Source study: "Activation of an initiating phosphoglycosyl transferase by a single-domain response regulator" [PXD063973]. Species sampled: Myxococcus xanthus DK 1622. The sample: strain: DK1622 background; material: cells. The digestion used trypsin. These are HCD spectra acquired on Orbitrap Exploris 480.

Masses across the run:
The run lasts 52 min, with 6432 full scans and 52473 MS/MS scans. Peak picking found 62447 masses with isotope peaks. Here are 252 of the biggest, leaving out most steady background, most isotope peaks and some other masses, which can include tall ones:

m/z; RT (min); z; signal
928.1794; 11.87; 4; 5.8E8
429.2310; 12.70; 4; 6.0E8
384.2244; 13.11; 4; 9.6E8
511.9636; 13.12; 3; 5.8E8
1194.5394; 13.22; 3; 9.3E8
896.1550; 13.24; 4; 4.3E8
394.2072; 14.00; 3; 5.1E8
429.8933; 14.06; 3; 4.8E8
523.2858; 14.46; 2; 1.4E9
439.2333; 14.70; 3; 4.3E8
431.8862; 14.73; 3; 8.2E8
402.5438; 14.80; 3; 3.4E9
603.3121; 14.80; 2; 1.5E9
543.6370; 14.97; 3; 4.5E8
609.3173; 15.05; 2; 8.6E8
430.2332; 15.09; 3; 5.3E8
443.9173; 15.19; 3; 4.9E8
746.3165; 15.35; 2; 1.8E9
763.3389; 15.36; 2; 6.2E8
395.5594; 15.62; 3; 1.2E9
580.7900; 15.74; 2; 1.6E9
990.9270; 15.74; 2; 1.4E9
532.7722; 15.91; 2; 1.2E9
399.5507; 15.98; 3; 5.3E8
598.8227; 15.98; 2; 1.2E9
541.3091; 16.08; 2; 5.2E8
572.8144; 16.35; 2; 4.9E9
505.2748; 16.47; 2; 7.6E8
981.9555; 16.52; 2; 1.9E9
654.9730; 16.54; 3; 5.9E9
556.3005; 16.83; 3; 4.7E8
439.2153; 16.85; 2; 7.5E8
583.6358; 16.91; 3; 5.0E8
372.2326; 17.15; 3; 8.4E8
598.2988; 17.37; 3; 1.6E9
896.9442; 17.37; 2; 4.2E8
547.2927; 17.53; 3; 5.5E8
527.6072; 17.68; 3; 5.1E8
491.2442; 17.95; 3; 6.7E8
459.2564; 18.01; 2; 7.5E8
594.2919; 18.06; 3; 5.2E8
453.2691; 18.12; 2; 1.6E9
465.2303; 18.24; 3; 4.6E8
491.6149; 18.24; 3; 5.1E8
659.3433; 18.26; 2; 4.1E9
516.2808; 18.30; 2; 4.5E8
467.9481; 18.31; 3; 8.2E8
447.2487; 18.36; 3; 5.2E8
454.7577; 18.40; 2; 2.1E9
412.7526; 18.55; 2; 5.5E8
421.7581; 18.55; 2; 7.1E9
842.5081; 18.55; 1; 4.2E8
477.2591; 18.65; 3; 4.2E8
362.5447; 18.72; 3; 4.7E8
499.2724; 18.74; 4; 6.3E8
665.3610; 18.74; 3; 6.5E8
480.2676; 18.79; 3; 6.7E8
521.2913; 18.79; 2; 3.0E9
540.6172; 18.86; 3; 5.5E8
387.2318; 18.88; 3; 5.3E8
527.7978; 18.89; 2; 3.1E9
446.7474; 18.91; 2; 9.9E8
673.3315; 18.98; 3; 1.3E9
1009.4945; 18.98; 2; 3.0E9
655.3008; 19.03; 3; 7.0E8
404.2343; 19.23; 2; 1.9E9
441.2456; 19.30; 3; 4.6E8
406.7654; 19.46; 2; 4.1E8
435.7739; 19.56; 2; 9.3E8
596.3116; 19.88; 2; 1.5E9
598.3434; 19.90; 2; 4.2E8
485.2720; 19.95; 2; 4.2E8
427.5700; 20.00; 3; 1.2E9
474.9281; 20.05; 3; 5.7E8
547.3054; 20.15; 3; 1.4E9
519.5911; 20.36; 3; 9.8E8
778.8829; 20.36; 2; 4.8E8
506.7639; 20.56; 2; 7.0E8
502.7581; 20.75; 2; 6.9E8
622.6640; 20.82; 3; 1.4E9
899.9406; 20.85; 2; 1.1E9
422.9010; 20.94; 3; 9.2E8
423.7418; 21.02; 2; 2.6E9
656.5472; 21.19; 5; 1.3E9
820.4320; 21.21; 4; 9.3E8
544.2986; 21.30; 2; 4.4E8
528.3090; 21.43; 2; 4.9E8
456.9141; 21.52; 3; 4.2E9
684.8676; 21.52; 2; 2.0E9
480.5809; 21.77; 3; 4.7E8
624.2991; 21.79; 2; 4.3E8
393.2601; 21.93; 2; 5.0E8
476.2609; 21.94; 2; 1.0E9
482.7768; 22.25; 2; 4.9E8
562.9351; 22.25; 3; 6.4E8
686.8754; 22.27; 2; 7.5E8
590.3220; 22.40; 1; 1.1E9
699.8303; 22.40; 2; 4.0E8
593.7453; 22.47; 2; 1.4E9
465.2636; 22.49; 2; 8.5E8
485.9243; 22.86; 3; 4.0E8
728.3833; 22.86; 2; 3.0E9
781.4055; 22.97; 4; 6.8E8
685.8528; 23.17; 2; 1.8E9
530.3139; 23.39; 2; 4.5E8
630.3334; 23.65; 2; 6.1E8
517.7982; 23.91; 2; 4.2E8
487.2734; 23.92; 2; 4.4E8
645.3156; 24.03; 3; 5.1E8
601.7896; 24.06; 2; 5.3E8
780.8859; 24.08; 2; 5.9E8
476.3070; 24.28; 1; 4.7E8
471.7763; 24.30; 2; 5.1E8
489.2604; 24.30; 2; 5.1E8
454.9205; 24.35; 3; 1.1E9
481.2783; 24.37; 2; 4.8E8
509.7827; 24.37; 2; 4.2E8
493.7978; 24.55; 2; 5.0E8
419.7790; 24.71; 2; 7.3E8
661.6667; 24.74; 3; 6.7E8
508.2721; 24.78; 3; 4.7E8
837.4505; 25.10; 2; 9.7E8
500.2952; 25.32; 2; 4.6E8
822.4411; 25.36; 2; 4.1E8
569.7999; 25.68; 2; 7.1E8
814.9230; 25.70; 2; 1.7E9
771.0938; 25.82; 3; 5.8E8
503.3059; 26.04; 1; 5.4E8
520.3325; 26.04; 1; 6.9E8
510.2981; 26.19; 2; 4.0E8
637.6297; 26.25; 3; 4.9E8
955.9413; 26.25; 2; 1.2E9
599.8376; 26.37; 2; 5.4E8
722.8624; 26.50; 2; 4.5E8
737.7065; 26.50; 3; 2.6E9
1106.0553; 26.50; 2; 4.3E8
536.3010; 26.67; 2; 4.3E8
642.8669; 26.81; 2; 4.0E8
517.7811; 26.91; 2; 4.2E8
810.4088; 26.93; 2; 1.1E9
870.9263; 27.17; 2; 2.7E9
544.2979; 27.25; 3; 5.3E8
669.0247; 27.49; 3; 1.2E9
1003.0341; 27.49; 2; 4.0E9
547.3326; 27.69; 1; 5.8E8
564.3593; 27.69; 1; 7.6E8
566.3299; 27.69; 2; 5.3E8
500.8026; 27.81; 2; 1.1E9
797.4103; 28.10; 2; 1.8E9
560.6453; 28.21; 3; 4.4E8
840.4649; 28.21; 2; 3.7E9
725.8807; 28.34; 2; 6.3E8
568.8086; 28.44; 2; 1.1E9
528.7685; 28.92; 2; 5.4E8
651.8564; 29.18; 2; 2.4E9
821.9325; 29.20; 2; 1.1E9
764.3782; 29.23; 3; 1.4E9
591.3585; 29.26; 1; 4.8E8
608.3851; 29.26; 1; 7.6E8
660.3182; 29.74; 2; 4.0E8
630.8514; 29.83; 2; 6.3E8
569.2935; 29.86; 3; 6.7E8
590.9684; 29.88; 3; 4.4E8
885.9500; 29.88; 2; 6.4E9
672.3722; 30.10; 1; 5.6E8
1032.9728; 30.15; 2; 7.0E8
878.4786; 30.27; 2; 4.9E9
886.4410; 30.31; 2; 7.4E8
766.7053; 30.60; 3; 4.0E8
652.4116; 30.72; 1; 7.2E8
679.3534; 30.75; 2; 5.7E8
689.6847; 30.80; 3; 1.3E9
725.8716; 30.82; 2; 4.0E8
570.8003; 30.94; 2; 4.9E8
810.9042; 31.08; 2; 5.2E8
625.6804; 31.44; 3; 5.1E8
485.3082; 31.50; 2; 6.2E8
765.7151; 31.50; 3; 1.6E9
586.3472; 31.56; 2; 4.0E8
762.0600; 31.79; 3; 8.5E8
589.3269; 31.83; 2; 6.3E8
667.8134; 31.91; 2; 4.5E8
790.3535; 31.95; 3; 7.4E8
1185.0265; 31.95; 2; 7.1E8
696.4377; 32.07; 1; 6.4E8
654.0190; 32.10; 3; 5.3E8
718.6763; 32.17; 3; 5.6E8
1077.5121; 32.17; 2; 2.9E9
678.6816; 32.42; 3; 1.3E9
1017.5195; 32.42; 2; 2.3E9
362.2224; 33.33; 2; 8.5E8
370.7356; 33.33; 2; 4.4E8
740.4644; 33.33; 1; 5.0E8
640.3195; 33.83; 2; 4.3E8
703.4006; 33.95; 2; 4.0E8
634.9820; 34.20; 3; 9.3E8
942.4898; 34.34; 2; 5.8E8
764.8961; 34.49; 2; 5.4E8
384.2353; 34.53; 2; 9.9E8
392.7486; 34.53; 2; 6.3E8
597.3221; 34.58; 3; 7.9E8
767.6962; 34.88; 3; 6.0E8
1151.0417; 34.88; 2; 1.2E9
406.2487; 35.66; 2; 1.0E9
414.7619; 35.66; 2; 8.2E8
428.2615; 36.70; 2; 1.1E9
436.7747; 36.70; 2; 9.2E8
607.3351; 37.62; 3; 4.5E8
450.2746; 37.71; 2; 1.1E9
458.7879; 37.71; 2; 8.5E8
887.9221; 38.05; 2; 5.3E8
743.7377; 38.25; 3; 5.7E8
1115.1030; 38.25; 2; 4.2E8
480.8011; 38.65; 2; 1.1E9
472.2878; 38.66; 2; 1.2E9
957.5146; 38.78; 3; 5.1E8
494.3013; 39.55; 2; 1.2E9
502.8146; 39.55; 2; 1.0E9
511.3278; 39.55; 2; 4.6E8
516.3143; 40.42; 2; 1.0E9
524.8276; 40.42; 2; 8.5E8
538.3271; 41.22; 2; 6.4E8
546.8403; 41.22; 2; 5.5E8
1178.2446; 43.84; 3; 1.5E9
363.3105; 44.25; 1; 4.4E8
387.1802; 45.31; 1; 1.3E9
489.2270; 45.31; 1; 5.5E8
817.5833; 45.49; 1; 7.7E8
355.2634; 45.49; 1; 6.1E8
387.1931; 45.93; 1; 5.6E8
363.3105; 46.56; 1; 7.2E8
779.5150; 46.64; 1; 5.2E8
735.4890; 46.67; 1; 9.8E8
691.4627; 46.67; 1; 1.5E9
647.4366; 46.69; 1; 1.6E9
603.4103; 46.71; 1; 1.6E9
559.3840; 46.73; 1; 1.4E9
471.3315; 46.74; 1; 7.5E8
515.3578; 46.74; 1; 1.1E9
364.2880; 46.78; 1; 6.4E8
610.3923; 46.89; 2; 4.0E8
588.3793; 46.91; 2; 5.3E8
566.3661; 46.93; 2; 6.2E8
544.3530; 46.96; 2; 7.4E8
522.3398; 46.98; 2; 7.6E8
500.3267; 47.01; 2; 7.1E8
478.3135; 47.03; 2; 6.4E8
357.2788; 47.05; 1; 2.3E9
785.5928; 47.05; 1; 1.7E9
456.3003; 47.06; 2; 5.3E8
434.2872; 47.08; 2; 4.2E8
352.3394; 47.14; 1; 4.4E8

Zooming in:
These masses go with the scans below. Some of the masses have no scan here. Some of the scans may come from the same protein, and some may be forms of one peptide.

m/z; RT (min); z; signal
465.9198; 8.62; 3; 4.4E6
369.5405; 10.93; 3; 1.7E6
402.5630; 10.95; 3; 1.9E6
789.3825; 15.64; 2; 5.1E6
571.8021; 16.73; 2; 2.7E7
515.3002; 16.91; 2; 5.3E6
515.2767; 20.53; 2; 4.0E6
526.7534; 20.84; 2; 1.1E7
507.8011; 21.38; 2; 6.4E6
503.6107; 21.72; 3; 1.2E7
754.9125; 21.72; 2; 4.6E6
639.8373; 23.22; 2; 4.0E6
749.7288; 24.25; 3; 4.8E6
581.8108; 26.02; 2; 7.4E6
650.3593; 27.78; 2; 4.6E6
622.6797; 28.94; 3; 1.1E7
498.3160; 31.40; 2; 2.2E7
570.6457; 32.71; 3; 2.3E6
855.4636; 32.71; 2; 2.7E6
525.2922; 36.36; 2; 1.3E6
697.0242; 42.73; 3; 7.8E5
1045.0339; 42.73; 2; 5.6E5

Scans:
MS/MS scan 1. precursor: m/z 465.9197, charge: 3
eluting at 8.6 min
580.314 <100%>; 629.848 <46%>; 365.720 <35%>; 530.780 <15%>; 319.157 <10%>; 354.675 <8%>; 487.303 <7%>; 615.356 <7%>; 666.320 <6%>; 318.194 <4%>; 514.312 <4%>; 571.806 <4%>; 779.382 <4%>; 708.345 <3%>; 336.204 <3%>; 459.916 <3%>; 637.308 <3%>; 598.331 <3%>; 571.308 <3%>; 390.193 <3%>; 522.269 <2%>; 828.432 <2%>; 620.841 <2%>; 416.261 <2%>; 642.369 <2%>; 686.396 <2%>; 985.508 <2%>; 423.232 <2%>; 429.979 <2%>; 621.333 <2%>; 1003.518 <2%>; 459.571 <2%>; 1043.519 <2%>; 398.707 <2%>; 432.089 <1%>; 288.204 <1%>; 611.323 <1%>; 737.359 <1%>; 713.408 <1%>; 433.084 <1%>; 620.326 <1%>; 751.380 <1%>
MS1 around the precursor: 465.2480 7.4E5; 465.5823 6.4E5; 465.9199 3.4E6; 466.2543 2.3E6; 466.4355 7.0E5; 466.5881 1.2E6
Matches: {"HVVSQDAQSLRR": "99%"}
Protein: DnaK family protein (MXAN_7025, Q1CWT5)
Explained peaks:
* 365.720 = y6^2
* 530.780 = y9^2
* 580.314 = y10^2
* 629.848 = y11^2
* 336.204 = b3
* 423.232 = b4
* 666.320 = b6
* 737.359 = b7
* 611.323 = b11^2
* 514.312 = y4-17
* 642.369 = y5-17
* 713.408 = y6-17
* 828.432 = y7-17
* 1043.519 = y9-17
* 522.269 = y9-17^2
* 571.308 = y10-18^2
* 571.806 = y10-17^2
* 620.841 = y11-18^2
* 621.333 = y11-17^2
* 318.194 = b3-18
* 459.916 = precursor-18^3

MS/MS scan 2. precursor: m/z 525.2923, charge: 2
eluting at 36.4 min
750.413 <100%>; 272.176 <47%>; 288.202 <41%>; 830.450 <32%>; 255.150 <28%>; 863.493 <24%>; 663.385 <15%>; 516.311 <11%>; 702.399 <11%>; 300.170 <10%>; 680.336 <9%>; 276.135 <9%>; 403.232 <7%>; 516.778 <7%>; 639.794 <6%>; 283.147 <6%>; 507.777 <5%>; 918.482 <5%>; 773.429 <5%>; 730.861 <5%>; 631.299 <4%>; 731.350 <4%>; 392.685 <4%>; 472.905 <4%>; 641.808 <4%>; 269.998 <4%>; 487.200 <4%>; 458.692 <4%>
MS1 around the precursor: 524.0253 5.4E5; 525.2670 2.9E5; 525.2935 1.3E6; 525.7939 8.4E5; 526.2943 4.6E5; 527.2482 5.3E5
Matches: {"WLSFIDLR": "99%"}
Protein: Nucleotidyltransferase family protein (MXAN_1047, Q1DDG5)
Explained peaks:
* 288.202 = y2
* 403.232 = y3
* 516.311 = y4
* 663.385 = y5
* 750.413 = y6
* 863.493 = y7
* 300.170 = b2
* 272.176 = a2
* 516.778 = precursor-17^2

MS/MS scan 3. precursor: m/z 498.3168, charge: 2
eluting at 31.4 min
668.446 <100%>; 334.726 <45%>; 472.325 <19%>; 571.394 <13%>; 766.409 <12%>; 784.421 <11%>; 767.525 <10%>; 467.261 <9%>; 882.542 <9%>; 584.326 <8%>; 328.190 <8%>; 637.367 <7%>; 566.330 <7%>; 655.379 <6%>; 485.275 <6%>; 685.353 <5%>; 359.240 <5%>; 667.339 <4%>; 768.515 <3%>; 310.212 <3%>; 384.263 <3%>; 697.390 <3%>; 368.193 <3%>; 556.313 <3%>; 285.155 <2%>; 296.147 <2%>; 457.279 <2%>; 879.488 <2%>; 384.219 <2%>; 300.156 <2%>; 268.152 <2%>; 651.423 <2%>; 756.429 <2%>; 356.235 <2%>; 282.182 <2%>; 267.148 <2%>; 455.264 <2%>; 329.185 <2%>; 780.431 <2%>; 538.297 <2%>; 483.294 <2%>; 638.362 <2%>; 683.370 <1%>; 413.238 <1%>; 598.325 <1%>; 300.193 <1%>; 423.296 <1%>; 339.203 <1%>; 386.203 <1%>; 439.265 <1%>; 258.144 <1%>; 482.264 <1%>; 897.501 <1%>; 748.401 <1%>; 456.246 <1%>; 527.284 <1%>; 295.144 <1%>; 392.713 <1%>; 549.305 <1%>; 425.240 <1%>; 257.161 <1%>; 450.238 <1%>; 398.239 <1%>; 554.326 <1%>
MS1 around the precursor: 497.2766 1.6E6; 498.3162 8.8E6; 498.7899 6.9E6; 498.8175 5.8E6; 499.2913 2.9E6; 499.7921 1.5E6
Matches: {"LDVPVLLAR": "99%"}
Protein: Nucleotidyltransferase family protein (MXAN_1047, Q1DDG5)
Explained peaks:
* 359.240 = y3
* 472.325 = y4
* 571.394 = y5
* 668.446 = y6
* 334.726 = y6^2
* 384.263 = y7^2
* 882.542 = y8
* 328.190 = b3
* 425.240 = b4
* 651.423 = y6-17
* 300.193 = a3
* 310.212 = internal PVL
* 423.296 = internal PVLL

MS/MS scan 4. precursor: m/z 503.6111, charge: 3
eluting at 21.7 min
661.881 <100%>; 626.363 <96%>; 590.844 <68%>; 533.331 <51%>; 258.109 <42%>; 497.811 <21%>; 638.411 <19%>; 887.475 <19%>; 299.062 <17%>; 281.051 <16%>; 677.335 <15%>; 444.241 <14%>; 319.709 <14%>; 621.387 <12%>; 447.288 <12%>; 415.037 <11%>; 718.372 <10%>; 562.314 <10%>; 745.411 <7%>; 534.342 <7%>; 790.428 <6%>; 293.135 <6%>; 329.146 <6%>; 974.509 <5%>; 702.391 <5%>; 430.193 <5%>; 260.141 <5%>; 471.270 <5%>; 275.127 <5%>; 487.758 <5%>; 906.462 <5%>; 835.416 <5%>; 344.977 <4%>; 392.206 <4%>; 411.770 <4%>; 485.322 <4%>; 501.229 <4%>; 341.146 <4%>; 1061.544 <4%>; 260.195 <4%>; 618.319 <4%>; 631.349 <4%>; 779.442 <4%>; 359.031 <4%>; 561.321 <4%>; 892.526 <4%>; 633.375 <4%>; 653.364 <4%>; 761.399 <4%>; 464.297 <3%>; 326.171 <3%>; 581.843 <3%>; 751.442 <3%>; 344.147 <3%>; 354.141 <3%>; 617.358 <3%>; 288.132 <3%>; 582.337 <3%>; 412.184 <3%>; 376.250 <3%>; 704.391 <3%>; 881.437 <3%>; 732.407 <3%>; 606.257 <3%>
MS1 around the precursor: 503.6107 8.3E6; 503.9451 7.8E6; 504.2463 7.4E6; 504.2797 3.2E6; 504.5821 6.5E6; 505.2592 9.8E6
Matches: {"DAAADATAALPPLRR": "99%"}
Protein: Nucleotidyltransferase family protein (MXAN_1047, Q1DDG5)
Explained peaks:
* 638.411 = y5
* 319.709 = y5^2
* 376.250 = y6^2
* 411.770 = y7^2
* 447.288 = y8^2
* 497.811 = y9^2
* 533.331 = y10^2
* 590.844 = y11^2
* 626.363 = y12^2
* 661.881 = y13^2
* 258.109 = b3
* 329.146 = b4
* 621.387 = y5-17
* 581.843 = y11-18^2
* 582.337 = y11-17^2
* 617.358 = y12-18^2
* 653.364 = y13-17^2
* 464.297 = internal PPLR

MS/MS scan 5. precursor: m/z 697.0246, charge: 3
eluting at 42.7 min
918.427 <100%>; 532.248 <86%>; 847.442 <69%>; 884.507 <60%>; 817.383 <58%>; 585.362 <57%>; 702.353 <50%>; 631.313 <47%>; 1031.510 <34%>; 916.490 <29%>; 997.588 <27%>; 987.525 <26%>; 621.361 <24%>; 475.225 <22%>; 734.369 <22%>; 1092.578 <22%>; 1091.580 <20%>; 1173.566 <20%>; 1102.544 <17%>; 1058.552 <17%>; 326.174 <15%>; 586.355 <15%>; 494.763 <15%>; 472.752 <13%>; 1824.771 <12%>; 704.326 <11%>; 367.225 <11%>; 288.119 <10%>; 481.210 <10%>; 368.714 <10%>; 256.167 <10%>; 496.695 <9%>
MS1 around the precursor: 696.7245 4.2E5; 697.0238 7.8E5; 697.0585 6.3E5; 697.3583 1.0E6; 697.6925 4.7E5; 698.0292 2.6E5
Matches: {"ALAETMSLVAAITDAVGQDGR": "99%"}
Protein: Class II glutamine amidotransferase domain protein (MXAN_4346, Q1D4A4)
Explained peaks:
* 475.225 = y4
* 532.248 = y5
* 631.313 = y6
* 702.353 = y7
* 817.383 = y8
* 918.427 = y9
* 1031.510 = y10
* 1102.544 = y11
* 1173.566 = y12
* 256.167 = b3
* 704.326 = b7
* 916.490 = b9
* 987.525 = b10
* 1058.552 = b11
* 288.119 = internal TDA

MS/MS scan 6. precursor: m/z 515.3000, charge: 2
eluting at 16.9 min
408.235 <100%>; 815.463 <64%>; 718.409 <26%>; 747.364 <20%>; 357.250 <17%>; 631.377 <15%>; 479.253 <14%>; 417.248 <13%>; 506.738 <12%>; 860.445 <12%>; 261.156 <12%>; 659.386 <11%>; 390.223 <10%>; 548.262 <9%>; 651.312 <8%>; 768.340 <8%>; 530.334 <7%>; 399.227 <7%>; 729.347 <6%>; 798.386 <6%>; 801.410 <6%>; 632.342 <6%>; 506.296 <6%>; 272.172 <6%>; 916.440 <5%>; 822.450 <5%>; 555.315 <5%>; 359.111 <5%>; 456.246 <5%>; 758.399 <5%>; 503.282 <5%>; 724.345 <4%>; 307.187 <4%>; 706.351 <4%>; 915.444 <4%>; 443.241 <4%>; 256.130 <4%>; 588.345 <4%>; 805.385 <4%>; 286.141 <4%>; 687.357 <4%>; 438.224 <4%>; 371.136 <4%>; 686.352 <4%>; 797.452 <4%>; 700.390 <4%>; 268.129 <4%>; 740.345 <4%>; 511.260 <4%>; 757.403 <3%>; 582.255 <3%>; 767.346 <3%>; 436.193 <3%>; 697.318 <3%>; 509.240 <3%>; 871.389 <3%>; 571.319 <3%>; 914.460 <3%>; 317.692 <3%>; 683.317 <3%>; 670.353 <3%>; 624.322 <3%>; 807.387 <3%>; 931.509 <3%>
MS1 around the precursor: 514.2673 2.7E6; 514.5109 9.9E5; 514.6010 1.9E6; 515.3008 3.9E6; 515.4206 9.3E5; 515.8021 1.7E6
Matches: {"LTPSTLGVNK": "99%"}
Protein: DnaK family protein (MXAN_7025, Q1CWT5)
Explained peaks:
* 261.156 = y2
* 417.248 = y4
* 530.334 = y5
* 631.377 = y6
* 718.409 = y7
* 815.463 = y8
* 408.235 = y8^2
* 399.227 = b4
* 307.187 = y6-18^2
* 797.452 = y8-18
* 506.296 = precursor-18^2
* 268.129 = internal TPS-18
* 286.141 = internal TPS
* 456.246 = internal PSTLG
* 555.315 = internal PSTLGV

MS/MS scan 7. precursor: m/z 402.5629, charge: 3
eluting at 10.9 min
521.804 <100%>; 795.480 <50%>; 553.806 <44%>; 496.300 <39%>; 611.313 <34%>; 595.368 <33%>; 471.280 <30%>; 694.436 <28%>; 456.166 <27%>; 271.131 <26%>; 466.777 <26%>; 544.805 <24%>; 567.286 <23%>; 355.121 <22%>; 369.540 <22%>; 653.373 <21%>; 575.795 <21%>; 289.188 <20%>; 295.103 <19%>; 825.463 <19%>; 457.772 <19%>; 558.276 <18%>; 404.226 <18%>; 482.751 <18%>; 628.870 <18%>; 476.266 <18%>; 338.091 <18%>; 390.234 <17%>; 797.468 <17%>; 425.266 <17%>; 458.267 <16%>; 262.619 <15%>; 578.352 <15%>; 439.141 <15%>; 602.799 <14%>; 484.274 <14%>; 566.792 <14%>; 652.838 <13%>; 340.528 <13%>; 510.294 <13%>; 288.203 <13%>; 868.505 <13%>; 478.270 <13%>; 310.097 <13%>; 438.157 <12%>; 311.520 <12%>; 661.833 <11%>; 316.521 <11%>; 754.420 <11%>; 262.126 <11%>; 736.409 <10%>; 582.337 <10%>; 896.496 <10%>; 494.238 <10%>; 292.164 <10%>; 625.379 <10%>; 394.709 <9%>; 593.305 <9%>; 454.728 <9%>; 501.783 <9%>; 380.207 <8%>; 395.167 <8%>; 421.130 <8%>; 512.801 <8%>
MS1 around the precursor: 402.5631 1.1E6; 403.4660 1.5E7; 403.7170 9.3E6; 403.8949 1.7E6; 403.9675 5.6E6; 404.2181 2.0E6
Matches: {"VSSHTVVAHIR": "99%"}
Protein: Class II glutamine amidotransferase domain protein (MXAN_4346, Q1D4A4)
Explained peaks:
* 288.203 = y2
* 425.266 = y3
* 496.300 = y4
* 595.368 = y5
* 694.436 = y6
* 795.480 = y7
* 466.777 = y8^2
* 311.520 = y8^3
* 510.294 = y9^2
* 340.528 = y9^3
* 553.806 = y10^2
* 369.540 = y10^3
* 611.313 = b6
* 578.352 = y5-17
* 457.772 = y8-18^2
* 458.267 = y8-17^2
* 501.783 = y9-17^2
* 544.805 = y10-18^2
* 494.238 = b5-18
* 593.305 = b6-18
Likely co-fragmented peptide: C[Carbamidomethyl]GHTITVRPAGATAAK/4 at m/z 403.47, with y3 289.188, b3 355.121, y4 390.234, b4 456.166

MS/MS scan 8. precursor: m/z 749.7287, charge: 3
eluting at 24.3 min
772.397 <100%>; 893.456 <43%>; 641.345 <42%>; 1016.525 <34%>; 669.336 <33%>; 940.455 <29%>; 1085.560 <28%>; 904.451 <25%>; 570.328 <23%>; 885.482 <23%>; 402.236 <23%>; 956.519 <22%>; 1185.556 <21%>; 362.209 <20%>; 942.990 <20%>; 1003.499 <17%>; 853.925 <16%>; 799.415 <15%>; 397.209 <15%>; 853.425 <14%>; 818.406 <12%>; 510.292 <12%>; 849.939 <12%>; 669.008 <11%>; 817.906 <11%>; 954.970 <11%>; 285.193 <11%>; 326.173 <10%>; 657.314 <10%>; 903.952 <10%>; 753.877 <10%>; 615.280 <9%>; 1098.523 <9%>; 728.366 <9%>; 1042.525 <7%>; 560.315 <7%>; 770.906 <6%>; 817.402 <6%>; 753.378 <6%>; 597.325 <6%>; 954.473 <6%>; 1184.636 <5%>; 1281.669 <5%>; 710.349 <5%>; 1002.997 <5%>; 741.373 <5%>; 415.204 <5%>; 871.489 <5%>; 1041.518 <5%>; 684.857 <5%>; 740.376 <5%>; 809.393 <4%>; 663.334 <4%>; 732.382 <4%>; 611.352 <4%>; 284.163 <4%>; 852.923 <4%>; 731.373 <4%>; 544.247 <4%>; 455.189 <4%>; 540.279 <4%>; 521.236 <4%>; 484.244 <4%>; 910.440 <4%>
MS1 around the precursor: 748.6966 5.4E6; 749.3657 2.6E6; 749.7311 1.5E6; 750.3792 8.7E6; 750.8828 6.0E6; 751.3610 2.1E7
Matches: {"TLFVSTGPSRDDVSTLPAPGTK picked at isotope +1": "90%"}
Protein: Class II glutamine amidotransferase domain protein (MXAN_4346, Q1D4A4)
Explained peaks:
* 402.236 = y4
* 570.328 = y6
* 871.489 = y9
* 770.906 = y15^2
* 799.415 = y16^2
* 849.939 = y17^2
* 893.456 = y18^2
* 942.990 = y19^2
* 1016.525 = y20^2
* 362.209 = b3

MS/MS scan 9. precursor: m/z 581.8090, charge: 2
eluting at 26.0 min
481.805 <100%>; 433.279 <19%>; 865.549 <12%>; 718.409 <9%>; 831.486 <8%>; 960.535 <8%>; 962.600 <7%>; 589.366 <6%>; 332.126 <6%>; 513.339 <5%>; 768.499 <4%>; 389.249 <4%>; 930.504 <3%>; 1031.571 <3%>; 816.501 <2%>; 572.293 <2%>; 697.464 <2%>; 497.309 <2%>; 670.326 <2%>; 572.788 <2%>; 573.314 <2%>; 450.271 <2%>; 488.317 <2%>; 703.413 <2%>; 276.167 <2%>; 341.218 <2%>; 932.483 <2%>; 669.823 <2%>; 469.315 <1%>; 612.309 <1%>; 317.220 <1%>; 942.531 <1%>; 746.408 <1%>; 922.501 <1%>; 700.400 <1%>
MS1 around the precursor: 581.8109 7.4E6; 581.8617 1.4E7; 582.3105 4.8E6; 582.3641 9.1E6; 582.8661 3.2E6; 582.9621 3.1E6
Matches: {"MAELETVLTR": "99%"}
Protein: DnaK family protein (MXAN_7025, Q1CWT5)
Explained peaks:
* 276.167 = y2
* 389.249 = y3
* 488.317 = y4
* 589.366 = y5
* 718.409 = y6
* 831.486 = y7
* 960.535 = y8
* 1031.571 = y9
* 332.126 = b3
* 700.400 = y6-18
* 942.531 = y8-18
Likely co-fragmented peptide: VTPPAAIPVGLK/2 at m/z 581.86, with y3 317.220, y5 513.339, y7 697.464, y8 768.499, y9 865.549, y10 962.600

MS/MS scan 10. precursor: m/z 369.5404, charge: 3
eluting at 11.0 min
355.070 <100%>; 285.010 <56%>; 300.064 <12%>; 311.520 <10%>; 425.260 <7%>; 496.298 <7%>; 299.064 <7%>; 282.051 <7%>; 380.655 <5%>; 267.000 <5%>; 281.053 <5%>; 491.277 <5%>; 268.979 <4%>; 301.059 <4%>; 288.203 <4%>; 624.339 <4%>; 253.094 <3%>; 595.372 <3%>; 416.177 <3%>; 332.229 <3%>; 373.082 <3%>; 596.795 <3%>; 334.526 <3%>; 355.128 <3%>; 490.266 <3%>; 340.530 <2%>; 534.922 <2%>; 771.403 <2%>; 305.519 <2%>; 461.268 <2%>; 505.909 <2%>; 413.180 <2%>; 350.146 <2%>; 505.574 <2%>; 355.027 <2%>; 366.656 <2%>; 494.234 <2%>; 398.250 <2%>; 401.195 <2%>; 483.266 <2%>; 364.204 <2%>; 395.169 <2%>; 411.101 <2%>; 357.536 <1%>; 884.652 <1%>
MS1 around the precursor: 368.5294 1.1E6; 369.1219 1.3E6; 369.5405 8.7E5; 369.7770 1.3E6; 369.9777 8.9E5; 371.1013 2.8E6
Compared with scan 7, the neutral mass is about 99.07 Da lighter. The two peak together, so the shorter may have broken off the longer in the ion source. Shared peaks include that scan's y2, y3, y4, y5, y8^3 and y9^3.
Matches: {"SSHTVVAHIR": "90%"}
Protein: Class II glutamine amidotransferase domain protein (MXAN_4346, Q1D4A4)
Explained peaks:
* 288.203 = y2
* 425.260 = y3
* 496.298 = y4
* 595.372 = y5
* 398.250 = y7^2
* 311.520 = y8^3
* 340.530 = y9^3
* 413.180 = b4
* 395.169 = b4-18
* 494.234 = b5-18

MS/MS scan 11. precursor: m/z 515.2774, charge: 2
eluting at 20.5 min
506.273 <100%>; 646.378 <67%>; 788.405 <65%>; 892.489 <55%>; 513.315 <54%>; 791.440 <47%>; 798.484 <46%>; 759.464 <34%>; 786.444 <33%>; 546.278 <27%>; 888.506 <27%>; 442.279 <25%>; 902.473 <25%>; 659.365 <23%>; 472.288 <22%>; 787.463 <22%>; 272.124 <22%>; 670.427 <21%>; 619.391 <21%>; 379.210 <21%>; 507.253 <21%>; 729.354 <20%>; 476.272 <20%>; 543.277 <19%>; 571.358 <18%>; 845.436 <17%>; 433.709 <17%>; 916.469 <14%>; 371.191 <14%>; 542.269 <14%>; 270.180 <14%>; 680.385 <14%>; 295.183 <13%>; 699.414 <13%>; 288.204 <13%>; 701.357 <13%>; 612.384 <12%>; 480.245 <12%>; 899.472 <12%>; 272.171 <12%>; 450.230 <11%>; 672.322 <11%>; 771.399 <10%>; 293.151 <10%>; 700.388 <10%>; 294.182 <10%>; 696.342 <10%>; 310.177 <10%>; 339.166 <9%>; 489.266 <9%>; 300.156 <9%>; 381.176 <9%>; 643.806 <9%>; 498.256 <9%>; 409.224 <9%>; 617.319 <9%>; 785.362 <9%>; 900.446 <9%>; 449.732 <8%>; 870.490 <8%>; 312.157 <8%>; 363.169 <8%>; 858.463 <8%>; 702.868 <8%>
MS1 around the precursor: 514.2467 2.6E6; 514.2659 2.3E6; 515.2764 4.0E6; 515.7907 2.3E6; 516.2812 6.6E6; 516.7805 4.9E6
Matches: {"LQELGWQR": "85%", "HTGDFAILR": "5%"}
The fragments do not clearly separate these candidates.
Protein: Imm-5-like domain-containing protein (BHS09_26380, A0AAE6KWG9)
Explained peaks under the best match:
* 489.266 = y3
* 546.278 = y4
* 659.365 = y5
* 788.405 = y6
* 916.469 = y7
* 371.191 = b3
* 449.732 = y7-18^2
* 450.230 = y7-17^2
* 506.273 = precursor-18^2
* 300.156 = internal ELG

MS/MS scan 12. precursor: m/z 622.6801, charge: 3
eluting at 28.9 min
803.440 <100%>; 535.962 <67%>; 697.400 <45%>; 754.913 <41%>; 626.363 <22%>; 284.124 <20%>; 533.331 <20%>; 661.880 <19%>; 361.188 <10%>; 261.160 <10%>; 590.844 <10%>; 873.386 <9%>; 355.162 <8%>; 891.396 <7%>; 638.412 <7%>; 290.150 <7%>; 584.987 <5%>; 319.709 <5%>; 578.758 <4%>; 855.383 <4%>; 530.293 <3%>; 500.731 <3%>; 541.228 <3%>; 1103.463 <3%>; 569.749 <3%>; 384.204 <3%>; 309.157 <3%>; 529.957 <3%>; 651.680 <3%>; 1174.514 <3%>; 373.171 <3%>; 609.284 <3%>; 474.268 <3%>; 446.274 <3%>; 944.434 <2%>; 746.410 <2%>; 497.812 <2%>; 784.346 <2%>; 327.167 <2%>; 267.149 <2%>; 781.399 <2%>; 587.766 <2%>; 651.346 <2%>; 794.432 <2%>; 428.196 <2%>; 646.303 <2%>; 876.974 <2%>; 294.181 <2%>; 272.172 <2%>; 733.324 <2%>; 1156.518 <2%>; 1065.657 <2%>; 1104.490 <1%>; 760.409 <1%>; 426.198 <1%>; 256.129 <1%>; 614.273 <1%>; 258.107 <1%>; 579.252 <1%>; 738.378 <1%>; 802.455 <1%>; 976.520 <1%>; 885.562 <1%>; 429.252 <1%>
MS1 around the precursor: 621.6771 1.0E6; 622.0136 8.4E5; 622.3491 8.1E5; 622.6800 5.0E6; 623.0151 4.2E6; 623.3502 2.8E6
Relative to scan 4, the neutral mass is about 357.21 Da heavier. Recurring here: that scan's y5, y5^2, y9^2, y10^2, y11^2, y12^2 and y13^2.
Matches: {"LFPDAAADATAALPPLRR": "99%"}
Protein: Nucleotidyltransferase family protein (MXAN_1047, Q1DDG5)
Explained peaks:
* 638.412 = y5
* 319.709 = y5^2
* 497.812 = y9^2
* 1065.657 = y10
* 533.331 = y10^2
* 590.844 = y11^2
* 626.363 = y12^2
* 661.880 = y13^2
* 697.400 = y14^2
* 754.913 = y15^2
* 803.440 = y16^2
* 535.962 = y16^3
* 876.974 = y17^2
* 584.987 = y17^3
* 261.160 = b2
* 794.432 = y16-18^2
* 258.107 = internal DAA
* 284.124 = internal PDA
* 355.162 = internal PDAA
* 426.198 = internal PDAAA
* 541.228 = internal PDAAAD

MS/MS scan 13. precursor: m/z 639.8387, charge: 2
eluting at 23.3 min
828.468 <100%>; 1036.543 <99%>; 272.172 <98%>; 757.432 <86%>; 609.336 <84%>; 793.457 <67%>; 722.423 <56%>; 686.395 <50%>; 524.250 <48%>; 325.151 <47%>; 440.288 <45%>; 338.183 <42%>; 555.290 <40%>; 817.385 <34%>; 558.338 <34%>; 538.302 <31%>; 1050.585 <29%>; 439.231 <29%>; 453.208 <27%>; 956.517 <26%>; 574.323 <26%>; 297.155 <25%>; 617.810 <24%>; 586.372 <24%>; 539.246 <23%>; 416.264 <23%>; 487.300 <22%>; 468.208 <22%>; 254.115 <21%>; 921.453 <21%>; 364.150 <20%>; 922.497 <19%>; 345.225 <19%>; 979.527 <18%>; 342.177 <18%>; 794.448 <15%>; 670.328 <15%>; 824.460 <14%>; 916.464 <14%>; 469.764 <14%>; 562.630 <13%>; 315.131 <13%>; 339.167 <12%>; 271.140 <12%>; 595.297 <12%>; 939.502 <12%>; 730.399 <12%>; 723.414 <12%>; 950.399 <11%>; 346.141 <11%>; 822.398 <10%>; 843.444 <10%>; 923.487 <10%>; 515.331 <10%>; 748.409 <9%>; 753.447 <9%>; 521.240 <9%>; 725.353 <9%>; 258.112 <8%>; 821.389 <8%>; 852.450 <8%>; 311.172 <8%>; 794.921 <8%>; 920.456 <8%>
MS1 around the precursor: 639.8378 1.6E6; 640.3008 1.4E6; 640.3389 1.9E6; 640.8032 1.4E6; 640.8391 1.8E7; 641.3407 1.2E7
Matches: {"ELGGEAIAVYTR": "98%"}
Protein: 6-phosphofructokinase (pfkB, Q1D9T1)
Explained peaks:
* 439.231 = y3
* 538.302 = y4
* 609.336 = y5
* 722.423 = y6
* 793.457 = y7
* 922.497 = y8
* 979.527 = y9
* 1036.543 = y10
* 339.167 = b4-18
* 468.208 = b5-18
* 539.246 = b6-18
* 315.131 = internal GGEA

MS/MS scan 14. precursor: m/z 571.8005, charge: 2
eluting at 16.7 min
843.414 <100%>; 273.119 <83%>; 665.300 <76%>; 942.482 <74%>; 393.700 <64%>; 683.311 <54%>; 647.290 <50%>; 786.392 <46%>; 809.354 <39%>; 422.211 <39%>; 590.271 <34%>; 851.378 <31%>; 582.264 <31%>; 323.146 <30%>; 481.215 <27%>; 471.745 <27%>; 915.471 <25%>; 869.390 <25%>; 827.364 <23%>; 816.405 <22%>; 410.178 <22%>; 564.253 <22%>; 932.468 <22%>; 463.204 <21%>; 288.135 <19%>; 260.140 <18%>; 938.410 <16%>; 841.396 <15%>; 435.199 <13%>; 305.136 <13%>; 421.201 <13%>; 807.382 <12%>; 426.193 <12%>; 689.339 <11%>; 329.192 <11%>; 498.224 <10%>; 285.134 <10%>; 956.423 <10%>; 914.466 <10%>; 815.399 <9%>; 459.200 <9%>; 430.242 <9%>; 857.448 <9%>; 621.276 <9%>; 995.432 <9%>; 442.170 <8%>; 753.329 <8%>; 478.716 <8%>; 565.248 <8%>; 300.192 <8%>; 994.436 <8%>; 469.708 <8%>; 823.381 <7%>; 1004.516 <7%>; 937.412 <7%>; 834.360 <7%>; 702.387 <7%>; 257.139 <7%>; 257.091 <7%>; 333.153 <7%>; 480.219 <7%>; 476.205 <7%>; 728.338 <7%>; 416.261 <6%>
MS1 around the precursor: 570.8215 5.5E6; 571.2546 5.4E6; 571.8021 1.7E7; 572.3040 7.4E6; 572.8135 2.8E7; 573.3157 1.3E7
Matches: {"TVVGPVC[Carbamidomethyl]TPGR": "99%"}
Protein: Nucleotidyltransferase family protein (MXAN_1047, Q1DDG5)
Explained peaks:
* 329.192 = y3
* 430.242 = y4
* 590.271 = y5
* 689.339 = y6
* 786.392 = y7
* 393.700 = y7^2
* 843.414 = y8
* 422.211 = y8^2
* 942.482 = y9
* 471.745 = y9^2
* 300.192 = b3

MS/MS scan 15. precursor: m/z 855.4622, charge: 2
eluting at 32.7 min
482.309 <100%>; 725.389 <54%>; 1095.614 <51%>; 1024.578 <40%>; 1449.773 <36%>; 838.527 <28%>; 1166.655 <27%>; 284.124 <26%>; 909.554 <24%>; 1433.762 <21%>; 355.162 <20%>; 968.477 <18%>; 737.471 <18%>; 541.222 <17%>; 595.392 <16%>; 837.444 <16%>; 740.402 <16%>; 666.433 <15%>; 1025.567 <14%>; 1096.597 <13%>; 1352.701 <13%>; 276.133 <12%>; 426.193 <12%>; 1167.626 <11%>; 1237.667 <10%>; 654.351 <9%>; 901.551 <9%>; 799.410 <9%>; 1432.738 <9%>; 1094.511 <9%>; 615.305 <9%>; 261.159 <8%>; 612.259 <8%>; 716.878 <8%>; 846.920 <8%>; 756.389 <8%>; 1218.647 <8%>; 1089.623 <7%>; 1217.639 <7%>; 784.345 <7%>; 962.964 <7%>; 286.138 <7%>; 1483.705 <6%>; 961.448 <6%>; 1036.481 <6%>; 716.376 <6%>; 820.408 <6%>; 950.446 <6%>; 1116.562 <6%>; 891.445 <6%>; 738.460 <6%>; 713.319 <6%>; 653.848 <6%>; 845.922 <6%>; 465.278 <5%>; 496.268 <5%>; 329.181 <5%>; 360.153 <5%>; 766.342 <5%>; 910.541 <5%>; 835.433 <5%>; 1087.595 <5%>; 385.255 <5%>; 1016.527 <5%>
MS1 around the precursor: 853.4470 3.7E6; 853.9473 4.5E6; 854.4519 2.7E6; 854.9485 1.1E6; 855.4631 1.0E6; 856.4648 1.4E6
Relative to scan 12, the neutral mass is about 156.11 Da lighter. The peaks in common include that scan's b2. Moved by the same mass, divided by the ion's charge: that scan's y5 to 482.309 (y4 here), y10 to 909.554 (y9 here), y16^2 to 725.389 (y15^2 here).
Matches: {"LFPDAAADATAALPPLR": "99%"}
Protein: Nucleotidyltransferase family protein (MXAN_1047, Q1DDG5)
Explained peaks:
* 385.255 = y3
* 482.309 = y4
* 595.392 = y5
* 666.433 = y6
* 737.471 = y7
* 838.527 = y8
* 909.554 = y9
* 1024.578 = y10
* 1095.614 = y11
* 1166.655 = y12
* 1352.701 = y14
* 1449.773 = y15
* 725.389 = y15^2
* 261.159 = b2
* 615.305 = b6
* 465.278 = y4-17
* 1432.738 = y15-17
* 716.376 = y15-18^2
* 716.878 = y15-17^2
* 284.124 = internal PDA
* 355.162 = internal PDAA
* 360.153 = internal FPD
* 541.222 = internal PDAAAD

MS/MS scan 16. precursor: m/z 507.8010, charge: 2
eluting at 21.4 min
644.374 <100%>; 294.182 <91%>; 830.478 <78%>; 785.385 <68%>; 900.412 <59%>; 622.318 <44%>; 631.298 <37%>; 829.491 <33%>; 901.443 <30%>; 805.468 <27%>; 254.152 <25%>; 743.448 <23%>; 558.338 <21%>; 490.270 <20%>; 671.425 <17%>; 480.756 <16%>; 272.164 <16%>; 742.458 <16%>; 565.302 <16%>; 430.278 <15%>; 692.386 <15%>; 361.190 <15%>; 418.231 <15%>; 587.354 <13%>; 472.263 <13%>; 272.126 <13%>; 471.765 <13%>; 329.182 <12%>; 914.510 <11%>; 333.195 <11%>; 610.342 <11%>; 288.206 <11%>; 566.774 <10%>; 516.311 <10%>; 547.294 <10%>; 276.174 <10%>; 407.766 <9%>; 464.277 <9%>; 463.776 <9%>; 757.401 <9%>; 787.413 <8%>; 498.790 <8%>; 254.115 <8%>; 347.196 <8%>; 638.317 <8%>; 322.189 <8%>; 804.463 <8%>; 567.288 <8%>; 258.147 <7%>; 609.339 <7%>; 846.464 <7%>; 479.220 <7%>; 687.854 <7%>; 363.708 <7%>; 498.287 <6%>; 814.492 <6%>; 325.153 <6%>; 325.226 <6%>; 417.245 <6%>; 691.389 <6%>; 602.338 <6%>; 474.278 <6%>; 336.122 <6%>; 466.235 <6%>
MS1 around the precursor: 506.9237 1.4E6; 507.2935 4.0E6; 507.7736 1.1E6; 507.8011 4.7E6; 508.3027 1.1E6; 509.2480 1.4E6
Matches: {"LASVGAVELR": "99%"}
Protein: Class II glutamine amidotransferase domain protein (MXAN_4346, Q1D4A4)
Explained peaks:
* 288.206 = y2
* 417.245 = y3
* 516.311 = y4
* 587.354 = y5
* 294.182 = y5^2
* 644.374 = y6
* 743.448 = y7
* 830.478 = y8
* 272.164 = b3
* 363.708 = y7-17^2
* 254.152 = b3-18
* 498.790 = precursor-18^2
* 258.147 = internal ASV
Likely co-fragmented peptide: SPSALQALAR/2 at m/z 507.29, with b3 272.126, y4 430.278, y5 558.338, y6 671.425, y7 742.458, y8 829.491

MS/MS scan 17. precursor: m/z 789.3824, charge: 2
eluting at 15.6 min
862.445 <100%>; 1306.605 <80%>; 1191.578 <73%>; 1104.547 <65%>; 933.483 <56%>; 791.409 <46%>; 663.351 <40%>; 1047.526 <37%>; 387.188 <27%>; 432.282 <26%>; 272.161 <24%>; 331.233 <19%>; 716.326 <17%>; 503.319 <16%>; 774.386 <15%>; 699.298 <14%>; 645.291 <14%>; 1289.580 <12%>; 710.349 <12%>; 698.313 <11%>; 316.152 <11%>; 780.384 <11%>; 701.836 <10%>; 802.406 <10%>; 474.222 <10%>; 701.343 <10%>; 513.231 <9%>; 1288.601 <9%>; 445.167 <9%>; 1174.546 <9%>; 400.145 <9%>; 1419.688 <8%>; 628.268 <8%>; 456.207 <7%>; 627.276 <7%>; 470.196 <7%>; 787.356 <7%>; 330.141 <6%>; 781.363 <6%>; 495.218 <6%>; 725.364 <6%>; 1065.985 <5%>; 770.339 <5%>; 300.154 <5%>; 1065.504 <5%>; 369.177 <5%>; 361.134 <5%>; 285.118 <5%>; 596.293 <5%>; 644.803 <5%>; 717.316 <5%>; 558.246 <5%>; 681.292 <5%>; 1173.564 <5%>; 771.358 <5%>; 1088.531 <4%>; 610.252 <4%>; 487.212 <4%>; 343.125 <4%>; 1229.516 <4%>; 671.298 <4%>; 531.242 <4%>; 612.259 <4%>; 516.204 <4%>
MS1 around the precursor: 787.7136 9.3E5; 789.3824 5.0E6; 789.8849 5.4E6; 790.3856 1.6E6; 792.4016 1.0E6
Matches: {"SALDSGNAAQC[Carbamidomethyl]ATIAK": "99%"}
Protein: DnaK family protein (MXAN_7025, Q1CWT5)
Explained peaks:
* 331.233 = y3
* 432.282 = y4
* 503.319 = y5
* 663.351 = y6
* 791.409 = y7
* 862.445 = y8
* 933.483 = y9
* 1047.526 = y10
* 1104.547 = y11
* 1191.578 = y12
* 596.293 = y12^2
* 1306.605 = y13
* 1419.688 = y14
* 710.349 = y14^2
* 272.161 = b3
* 387.188 = b4
* 474.222 = b5
* 531.242 = b6
* 645.291 = b7
* 716.326 = b8
* 787.356 = b9
* 774.386 = y7-17
* 1173.564 = y12-18
* 1174.546 = y12-17
* 1288.601 = y13-18
* 1289.580 = y13-17
* 644.803 = y13-18^2
* 701.343 = y14-18^2
* 701.836 = y14-17^2
* 369.177 = b4-18
* 456.207 = b5-18
* 513.231 = b6-18
* 627.276 = b7-18
* 698.313 = b8-18
* 699.298 = b8-17
* 770.339 = b9-17
* 1229.516 = b13-18
* 780.384 = precursor-18^2
* 300.154 = internal ALD
* 316.152 = internal LDS
* 330.141 = internal SGNA

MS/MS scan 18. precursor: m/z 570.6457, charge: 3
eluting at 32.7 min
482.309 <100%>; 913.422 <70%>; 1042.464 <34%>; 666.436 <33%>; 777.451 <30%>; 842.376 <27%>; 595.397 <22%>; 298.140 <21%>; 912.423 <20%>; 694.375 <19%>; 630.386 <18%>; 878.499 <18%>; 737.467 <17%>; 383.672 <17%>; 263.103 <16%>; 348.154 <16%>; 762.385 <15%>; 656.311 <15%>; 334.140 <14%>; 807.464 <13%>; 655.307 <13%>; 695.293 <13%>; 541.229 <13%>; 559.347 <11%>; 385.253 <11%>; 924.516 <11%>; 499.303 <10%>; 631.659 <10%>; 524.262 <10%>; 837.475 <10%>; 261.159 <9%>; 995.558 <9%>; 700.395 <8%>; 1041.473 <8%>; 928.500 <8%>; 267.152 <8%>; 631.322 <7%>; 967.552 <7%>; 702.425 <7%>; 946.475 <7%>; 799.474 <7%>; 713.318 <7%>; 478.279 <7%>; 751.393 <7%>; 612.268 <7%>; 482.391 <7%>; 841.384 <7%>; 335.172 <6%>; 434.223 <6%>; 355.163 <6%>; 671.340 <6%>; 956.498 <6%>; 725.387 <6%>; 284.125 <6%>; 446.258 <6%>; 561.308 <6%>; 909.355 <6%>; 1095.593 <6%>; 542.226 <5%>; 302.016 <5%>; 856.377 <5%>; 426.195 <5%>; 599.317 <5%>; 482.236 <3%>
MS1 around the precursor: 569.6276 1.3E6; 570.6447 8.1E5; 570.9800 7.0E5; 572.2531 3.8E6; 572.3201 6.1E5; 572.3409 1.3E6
The same neutral mass as scan 15, at another charge and at about the same time. Shared peaks include that scan's b2, y3, y4, y5, y6, y7 and y15^2.
Matches: {"LFPDAAADATAALPPLR": "90%"}
Protein: Nucleotidyltransferase family protein (MXAN_1047, Q1DDG5)
Explained peaks:
* 385.253 = y3
* 482.309 = y4
* 595.397 = y5
* 666.436 = y6
* 737.467 = y7
* 725.387 = y15^2
* 261.159 = b2
* 284.125 = internal PDA
* 355.163 = internal PDAA
* 541.229 = internal PDAAAD
Likely co-fragmented peptide: GSAFFAIDLAK/2 at m/z 570.31, with y4 446.258, y5 559.347, y6 630.386, y7 777.451, y8 924.516, y9 995.558

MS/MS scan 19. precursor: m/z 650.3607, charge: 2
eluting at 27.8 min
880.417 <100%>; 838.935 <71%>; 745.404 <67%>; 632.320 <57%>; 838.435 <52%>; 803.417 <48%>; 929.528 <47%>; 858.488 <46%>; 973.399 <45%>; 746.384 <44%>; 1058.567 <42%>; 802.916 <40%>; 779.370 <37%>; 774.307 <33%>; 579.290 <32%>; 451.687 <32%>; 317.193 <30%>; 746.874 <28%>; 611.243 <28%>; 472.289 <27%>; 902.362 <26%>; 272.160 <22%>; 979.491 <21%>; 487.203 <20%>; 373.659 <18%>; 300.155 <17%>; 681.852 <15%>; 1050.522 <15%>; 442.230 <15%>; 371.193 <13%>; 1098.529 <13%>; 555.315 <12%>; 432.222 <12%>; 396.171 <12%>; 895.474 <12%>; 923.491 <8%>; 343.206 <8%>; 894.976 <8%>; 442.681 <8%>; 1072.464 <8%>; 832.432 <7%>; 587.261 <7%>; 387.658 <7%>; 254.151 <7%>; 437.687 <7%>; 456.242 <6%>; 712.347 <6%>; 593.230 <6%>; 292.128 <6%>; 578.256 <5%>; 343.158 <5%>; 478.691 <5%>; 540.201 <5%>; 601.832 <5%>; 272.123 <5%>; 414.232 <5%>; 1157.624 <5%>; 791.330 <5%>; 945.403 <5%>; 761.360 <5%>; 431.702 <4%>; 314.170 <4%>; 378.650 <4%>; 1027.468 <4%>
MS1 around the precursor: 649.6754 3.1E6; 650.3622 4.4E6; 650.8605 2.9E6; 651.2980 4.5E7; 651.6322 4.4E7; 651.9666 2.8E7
Matches: {"AAVEALIC[Carbamidomethyl]PSLR": "99%"}
Protein: Class II glutamine amidotransferase domain protein (MXAN_4346, Q1D4A4)
Explained peaks:
* 472.289 = y4
* 632.320 = y5
* 745.404 = y6
* 858.488 = y7
* 929.528 = y8
* 1058.567 = y9
* 371.193 = b4
* 442.230 = b5
* 555.315 = b6
* 414.232 = a5
* 300.155 = internal AVE
* 314.170 = internal EAL
Likely co-fragmented peptide: TGHEDAYQAVTEAFDAAR/3 at m/z 651.30, with y3 317.193, y4 432.222, y5 579.290, b6 611.243, b7 774.307, y7 779.370, y8 880.417, b8 902.362, b9 973.399, y9 979.491, y10 1050.522, b10 1072.464

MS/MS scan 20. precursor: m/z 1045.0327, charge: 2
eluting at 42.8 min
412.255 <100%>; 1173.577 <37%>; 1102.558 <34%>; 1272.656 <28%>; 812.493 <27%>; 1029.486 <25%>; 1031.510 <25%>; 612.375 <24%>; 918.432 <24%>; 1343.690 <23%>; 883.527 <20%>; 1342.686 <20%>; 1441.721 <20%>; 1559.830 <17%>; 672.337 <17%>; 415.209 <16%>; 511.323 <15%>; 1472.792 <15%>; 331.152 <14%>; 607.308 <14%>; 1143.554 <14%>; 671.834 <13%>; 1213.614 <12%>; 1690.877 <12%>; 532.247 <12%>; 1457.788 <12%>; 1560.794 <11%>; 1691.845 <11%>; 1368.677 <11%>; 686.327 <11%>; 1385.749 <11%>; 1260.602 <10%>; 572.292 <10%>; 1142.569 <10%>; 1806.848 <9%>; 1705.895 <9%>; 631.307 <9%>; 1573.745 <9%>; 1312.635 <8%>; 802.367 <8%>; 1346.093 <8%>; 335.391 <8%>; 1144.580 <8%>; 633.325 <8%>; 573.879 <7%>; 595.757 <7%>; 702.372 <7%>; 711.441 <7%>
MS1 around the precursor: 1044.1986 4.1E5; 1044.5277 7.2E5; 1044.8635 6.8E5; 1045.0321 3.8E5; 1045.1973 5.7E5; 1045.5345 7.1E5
The same neutral mass as scan 5, in a different charge state and at about the same time. The peaks in common include that scan's y5, y6, y9, y10, y11 and y12.
Matches: {"ALAETMSLVAAITDAVGQDGR": "90%"}
Protein: Class II glutamine amidotransferase domain protein (MXAN_4346, Q1D4A4)
Explained peaks:
* 532.247 = y5
* 631.307 = y6
* 918.432 = y9
* 1031.510 = y10
* 1102.558 = y11
* 1173.577 = y12
* 1272.656 = y13
* 1385.749 = y14
* 1472.792 = y15
* 686.327 = b7-18

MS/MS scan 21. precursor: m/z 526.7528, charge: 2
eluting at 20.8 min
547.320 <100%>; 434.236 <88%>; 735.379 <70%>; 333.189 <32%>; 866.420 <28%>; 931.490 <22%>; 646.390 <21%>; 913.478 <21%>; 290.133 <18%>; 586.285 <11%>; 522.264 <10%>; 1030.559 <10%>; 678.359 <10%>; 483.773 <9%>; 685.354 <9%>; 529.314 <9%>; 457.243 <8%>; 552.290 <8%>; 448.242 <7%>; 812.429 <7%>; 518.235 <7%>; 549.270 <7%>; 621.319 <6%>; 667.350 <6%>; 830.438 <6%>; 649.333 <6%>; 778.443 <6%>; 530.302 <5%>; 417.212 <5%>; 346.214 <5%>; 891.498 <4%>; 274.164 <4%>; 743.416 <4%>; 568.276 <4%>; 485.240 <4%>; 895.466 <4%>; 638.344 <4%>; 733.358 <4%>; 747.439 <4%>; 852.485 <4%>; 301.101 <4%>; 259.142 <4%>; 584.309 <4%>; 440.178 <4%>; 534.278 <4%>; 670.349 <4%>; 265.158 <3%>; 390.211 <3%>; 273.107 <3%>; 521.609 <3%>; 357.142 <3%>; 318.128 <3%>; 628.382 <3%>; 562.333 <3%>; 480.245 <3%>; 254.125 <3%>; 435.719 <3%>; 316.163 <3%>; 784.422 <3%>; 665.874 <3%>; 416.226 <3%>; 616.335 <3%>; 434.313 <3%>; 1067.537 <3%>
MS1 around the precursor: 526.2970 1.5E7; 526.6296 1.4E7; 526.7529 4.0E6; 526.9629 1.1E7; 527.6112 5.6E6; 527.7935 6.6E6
Matches: {"WMGGVYSRP": "98%"}
Protein: Nucleotidyltransferase family protein (MXAN_1047, Q1DDG5)
Explained peaks:
* 522.264 = y4
* 678.359 = y6
* 735.379 = y7
* 866.420 = y8
* 318.128 = b2
* 357.142 = b3-18
* 290.133 = a2
* 518.235 = precursor-17^2

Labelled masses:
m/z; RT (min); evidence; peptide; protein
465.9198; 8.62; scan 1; HVVSQDAQSLRR; DnaK family protein (Q1CWT5)
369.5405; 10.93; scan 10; SSHTVVAHIR; Class II glutamine amidotransferase domain protein (Q1D4A4)
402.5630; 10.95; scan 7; VSSHTVVAHIR; Class II glutamine amidotransferase domain protein (Q1D4A4)
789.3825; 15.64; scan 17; SALDSGNAAQC[Carbamidomethyl]ATIAK; DnaK family protein (Q1CWT5)
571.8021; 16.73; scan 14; TVVGPVC[Carbamidomethyl]TPGR; Nucleotidyltransferase family protein (Q1DDG5)
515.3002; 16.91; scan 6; LTPSTLGVNK; DnaK family protein (Q1CWT5)
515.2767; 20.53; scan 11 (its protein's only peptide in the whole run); LQELGWQR; Imm-5-like domain-containing protein (A0AAE6KWG9) (rests on one peptide)
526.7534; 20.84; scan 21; WMGGVYSRP; Nucleotidyltransferase family protein (Q1DDG5)
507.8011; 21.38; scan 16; LASVGAVELR; Class II glutamine amidotransferase domain protein (Q1D4A4)
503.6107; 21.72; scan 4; DAAADATAALPPLRR; Nucleotidyltransferase family protein (Q1DDG5)
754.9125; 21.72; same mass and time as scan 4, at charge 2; DAAADATAALPPLRR; Nucleotidyltransferase family protein (Q1DDG5)
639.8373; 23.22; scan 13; ELGGEAIAVYTR; pfkB
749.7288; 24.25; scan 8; TLFVSTGPSRDDVSTLPAPGTK picked at isotope +1; Class II glutamine amidotransferase domain protein (Q1D4A4)
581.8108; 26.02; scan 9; MAELETVLTR; DnaK family protein (Q1CWT5)
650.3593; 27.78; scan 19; AAVEALIC[Carbamidomethyl]PSLR; Class II glutamine amidotransferase domain protein (Q1D4A4)
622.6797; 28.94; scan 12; LFPDAAADATAALPPLRR; Nucleotidyltransferase family protein (Q1DDG5)
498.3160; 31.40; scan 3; LDVPVLLAR; Nucleotidyltransferase family protein (Q1DDG5)
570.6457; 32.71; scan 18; LFPDAAADATAALPPLR; Nucleotidyltransferase family protein (Q1DDG5)
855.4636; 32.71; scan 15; LFPDAAADATAALPPLR; Nucleotidyltransferase family protein (Q1DDG5)
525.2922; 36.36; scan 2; WLSFIDLR; Nucleotidyltransferase family protein (Q1DDG5)
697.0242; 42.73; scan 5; ALAETMSLVAAITDAVGQDGR; Class II glutamine amidotransferase domain protein (Q1D4A4)
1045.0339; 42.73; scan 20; ALAETMSLVAAITDAVGQDGR; Class II glutamine amidotransferase domain protein (Q1D4A4)

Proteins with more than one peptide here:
- Scans 1, 6, 9 and 17: 4 peptides of DnaK family protein (MXAN_7025, Q1CWT5). These scans cover residues 36-45, 246-257, 292-301 and 579-594 of its 608 residues.
- Scans 2, 3, 4, 12, 14, 15, 18 and 21: 7 peptides of Nucleotidyltransferase family protein (MXAN_1047, Q1DDG5). These scans cover residues 246-253, 261-278, 298-315 and 324-334 of its 351 residues.
- Scans 5, 7, 8, 10, 16, 19 and 20: 6 peptides of Class II glutamine amidotransferase domain protein (MXAN_4346, Q1D4A4). These scans cover residues 70-90, 116-127, 165-185 and 206-227 of its 277 residues.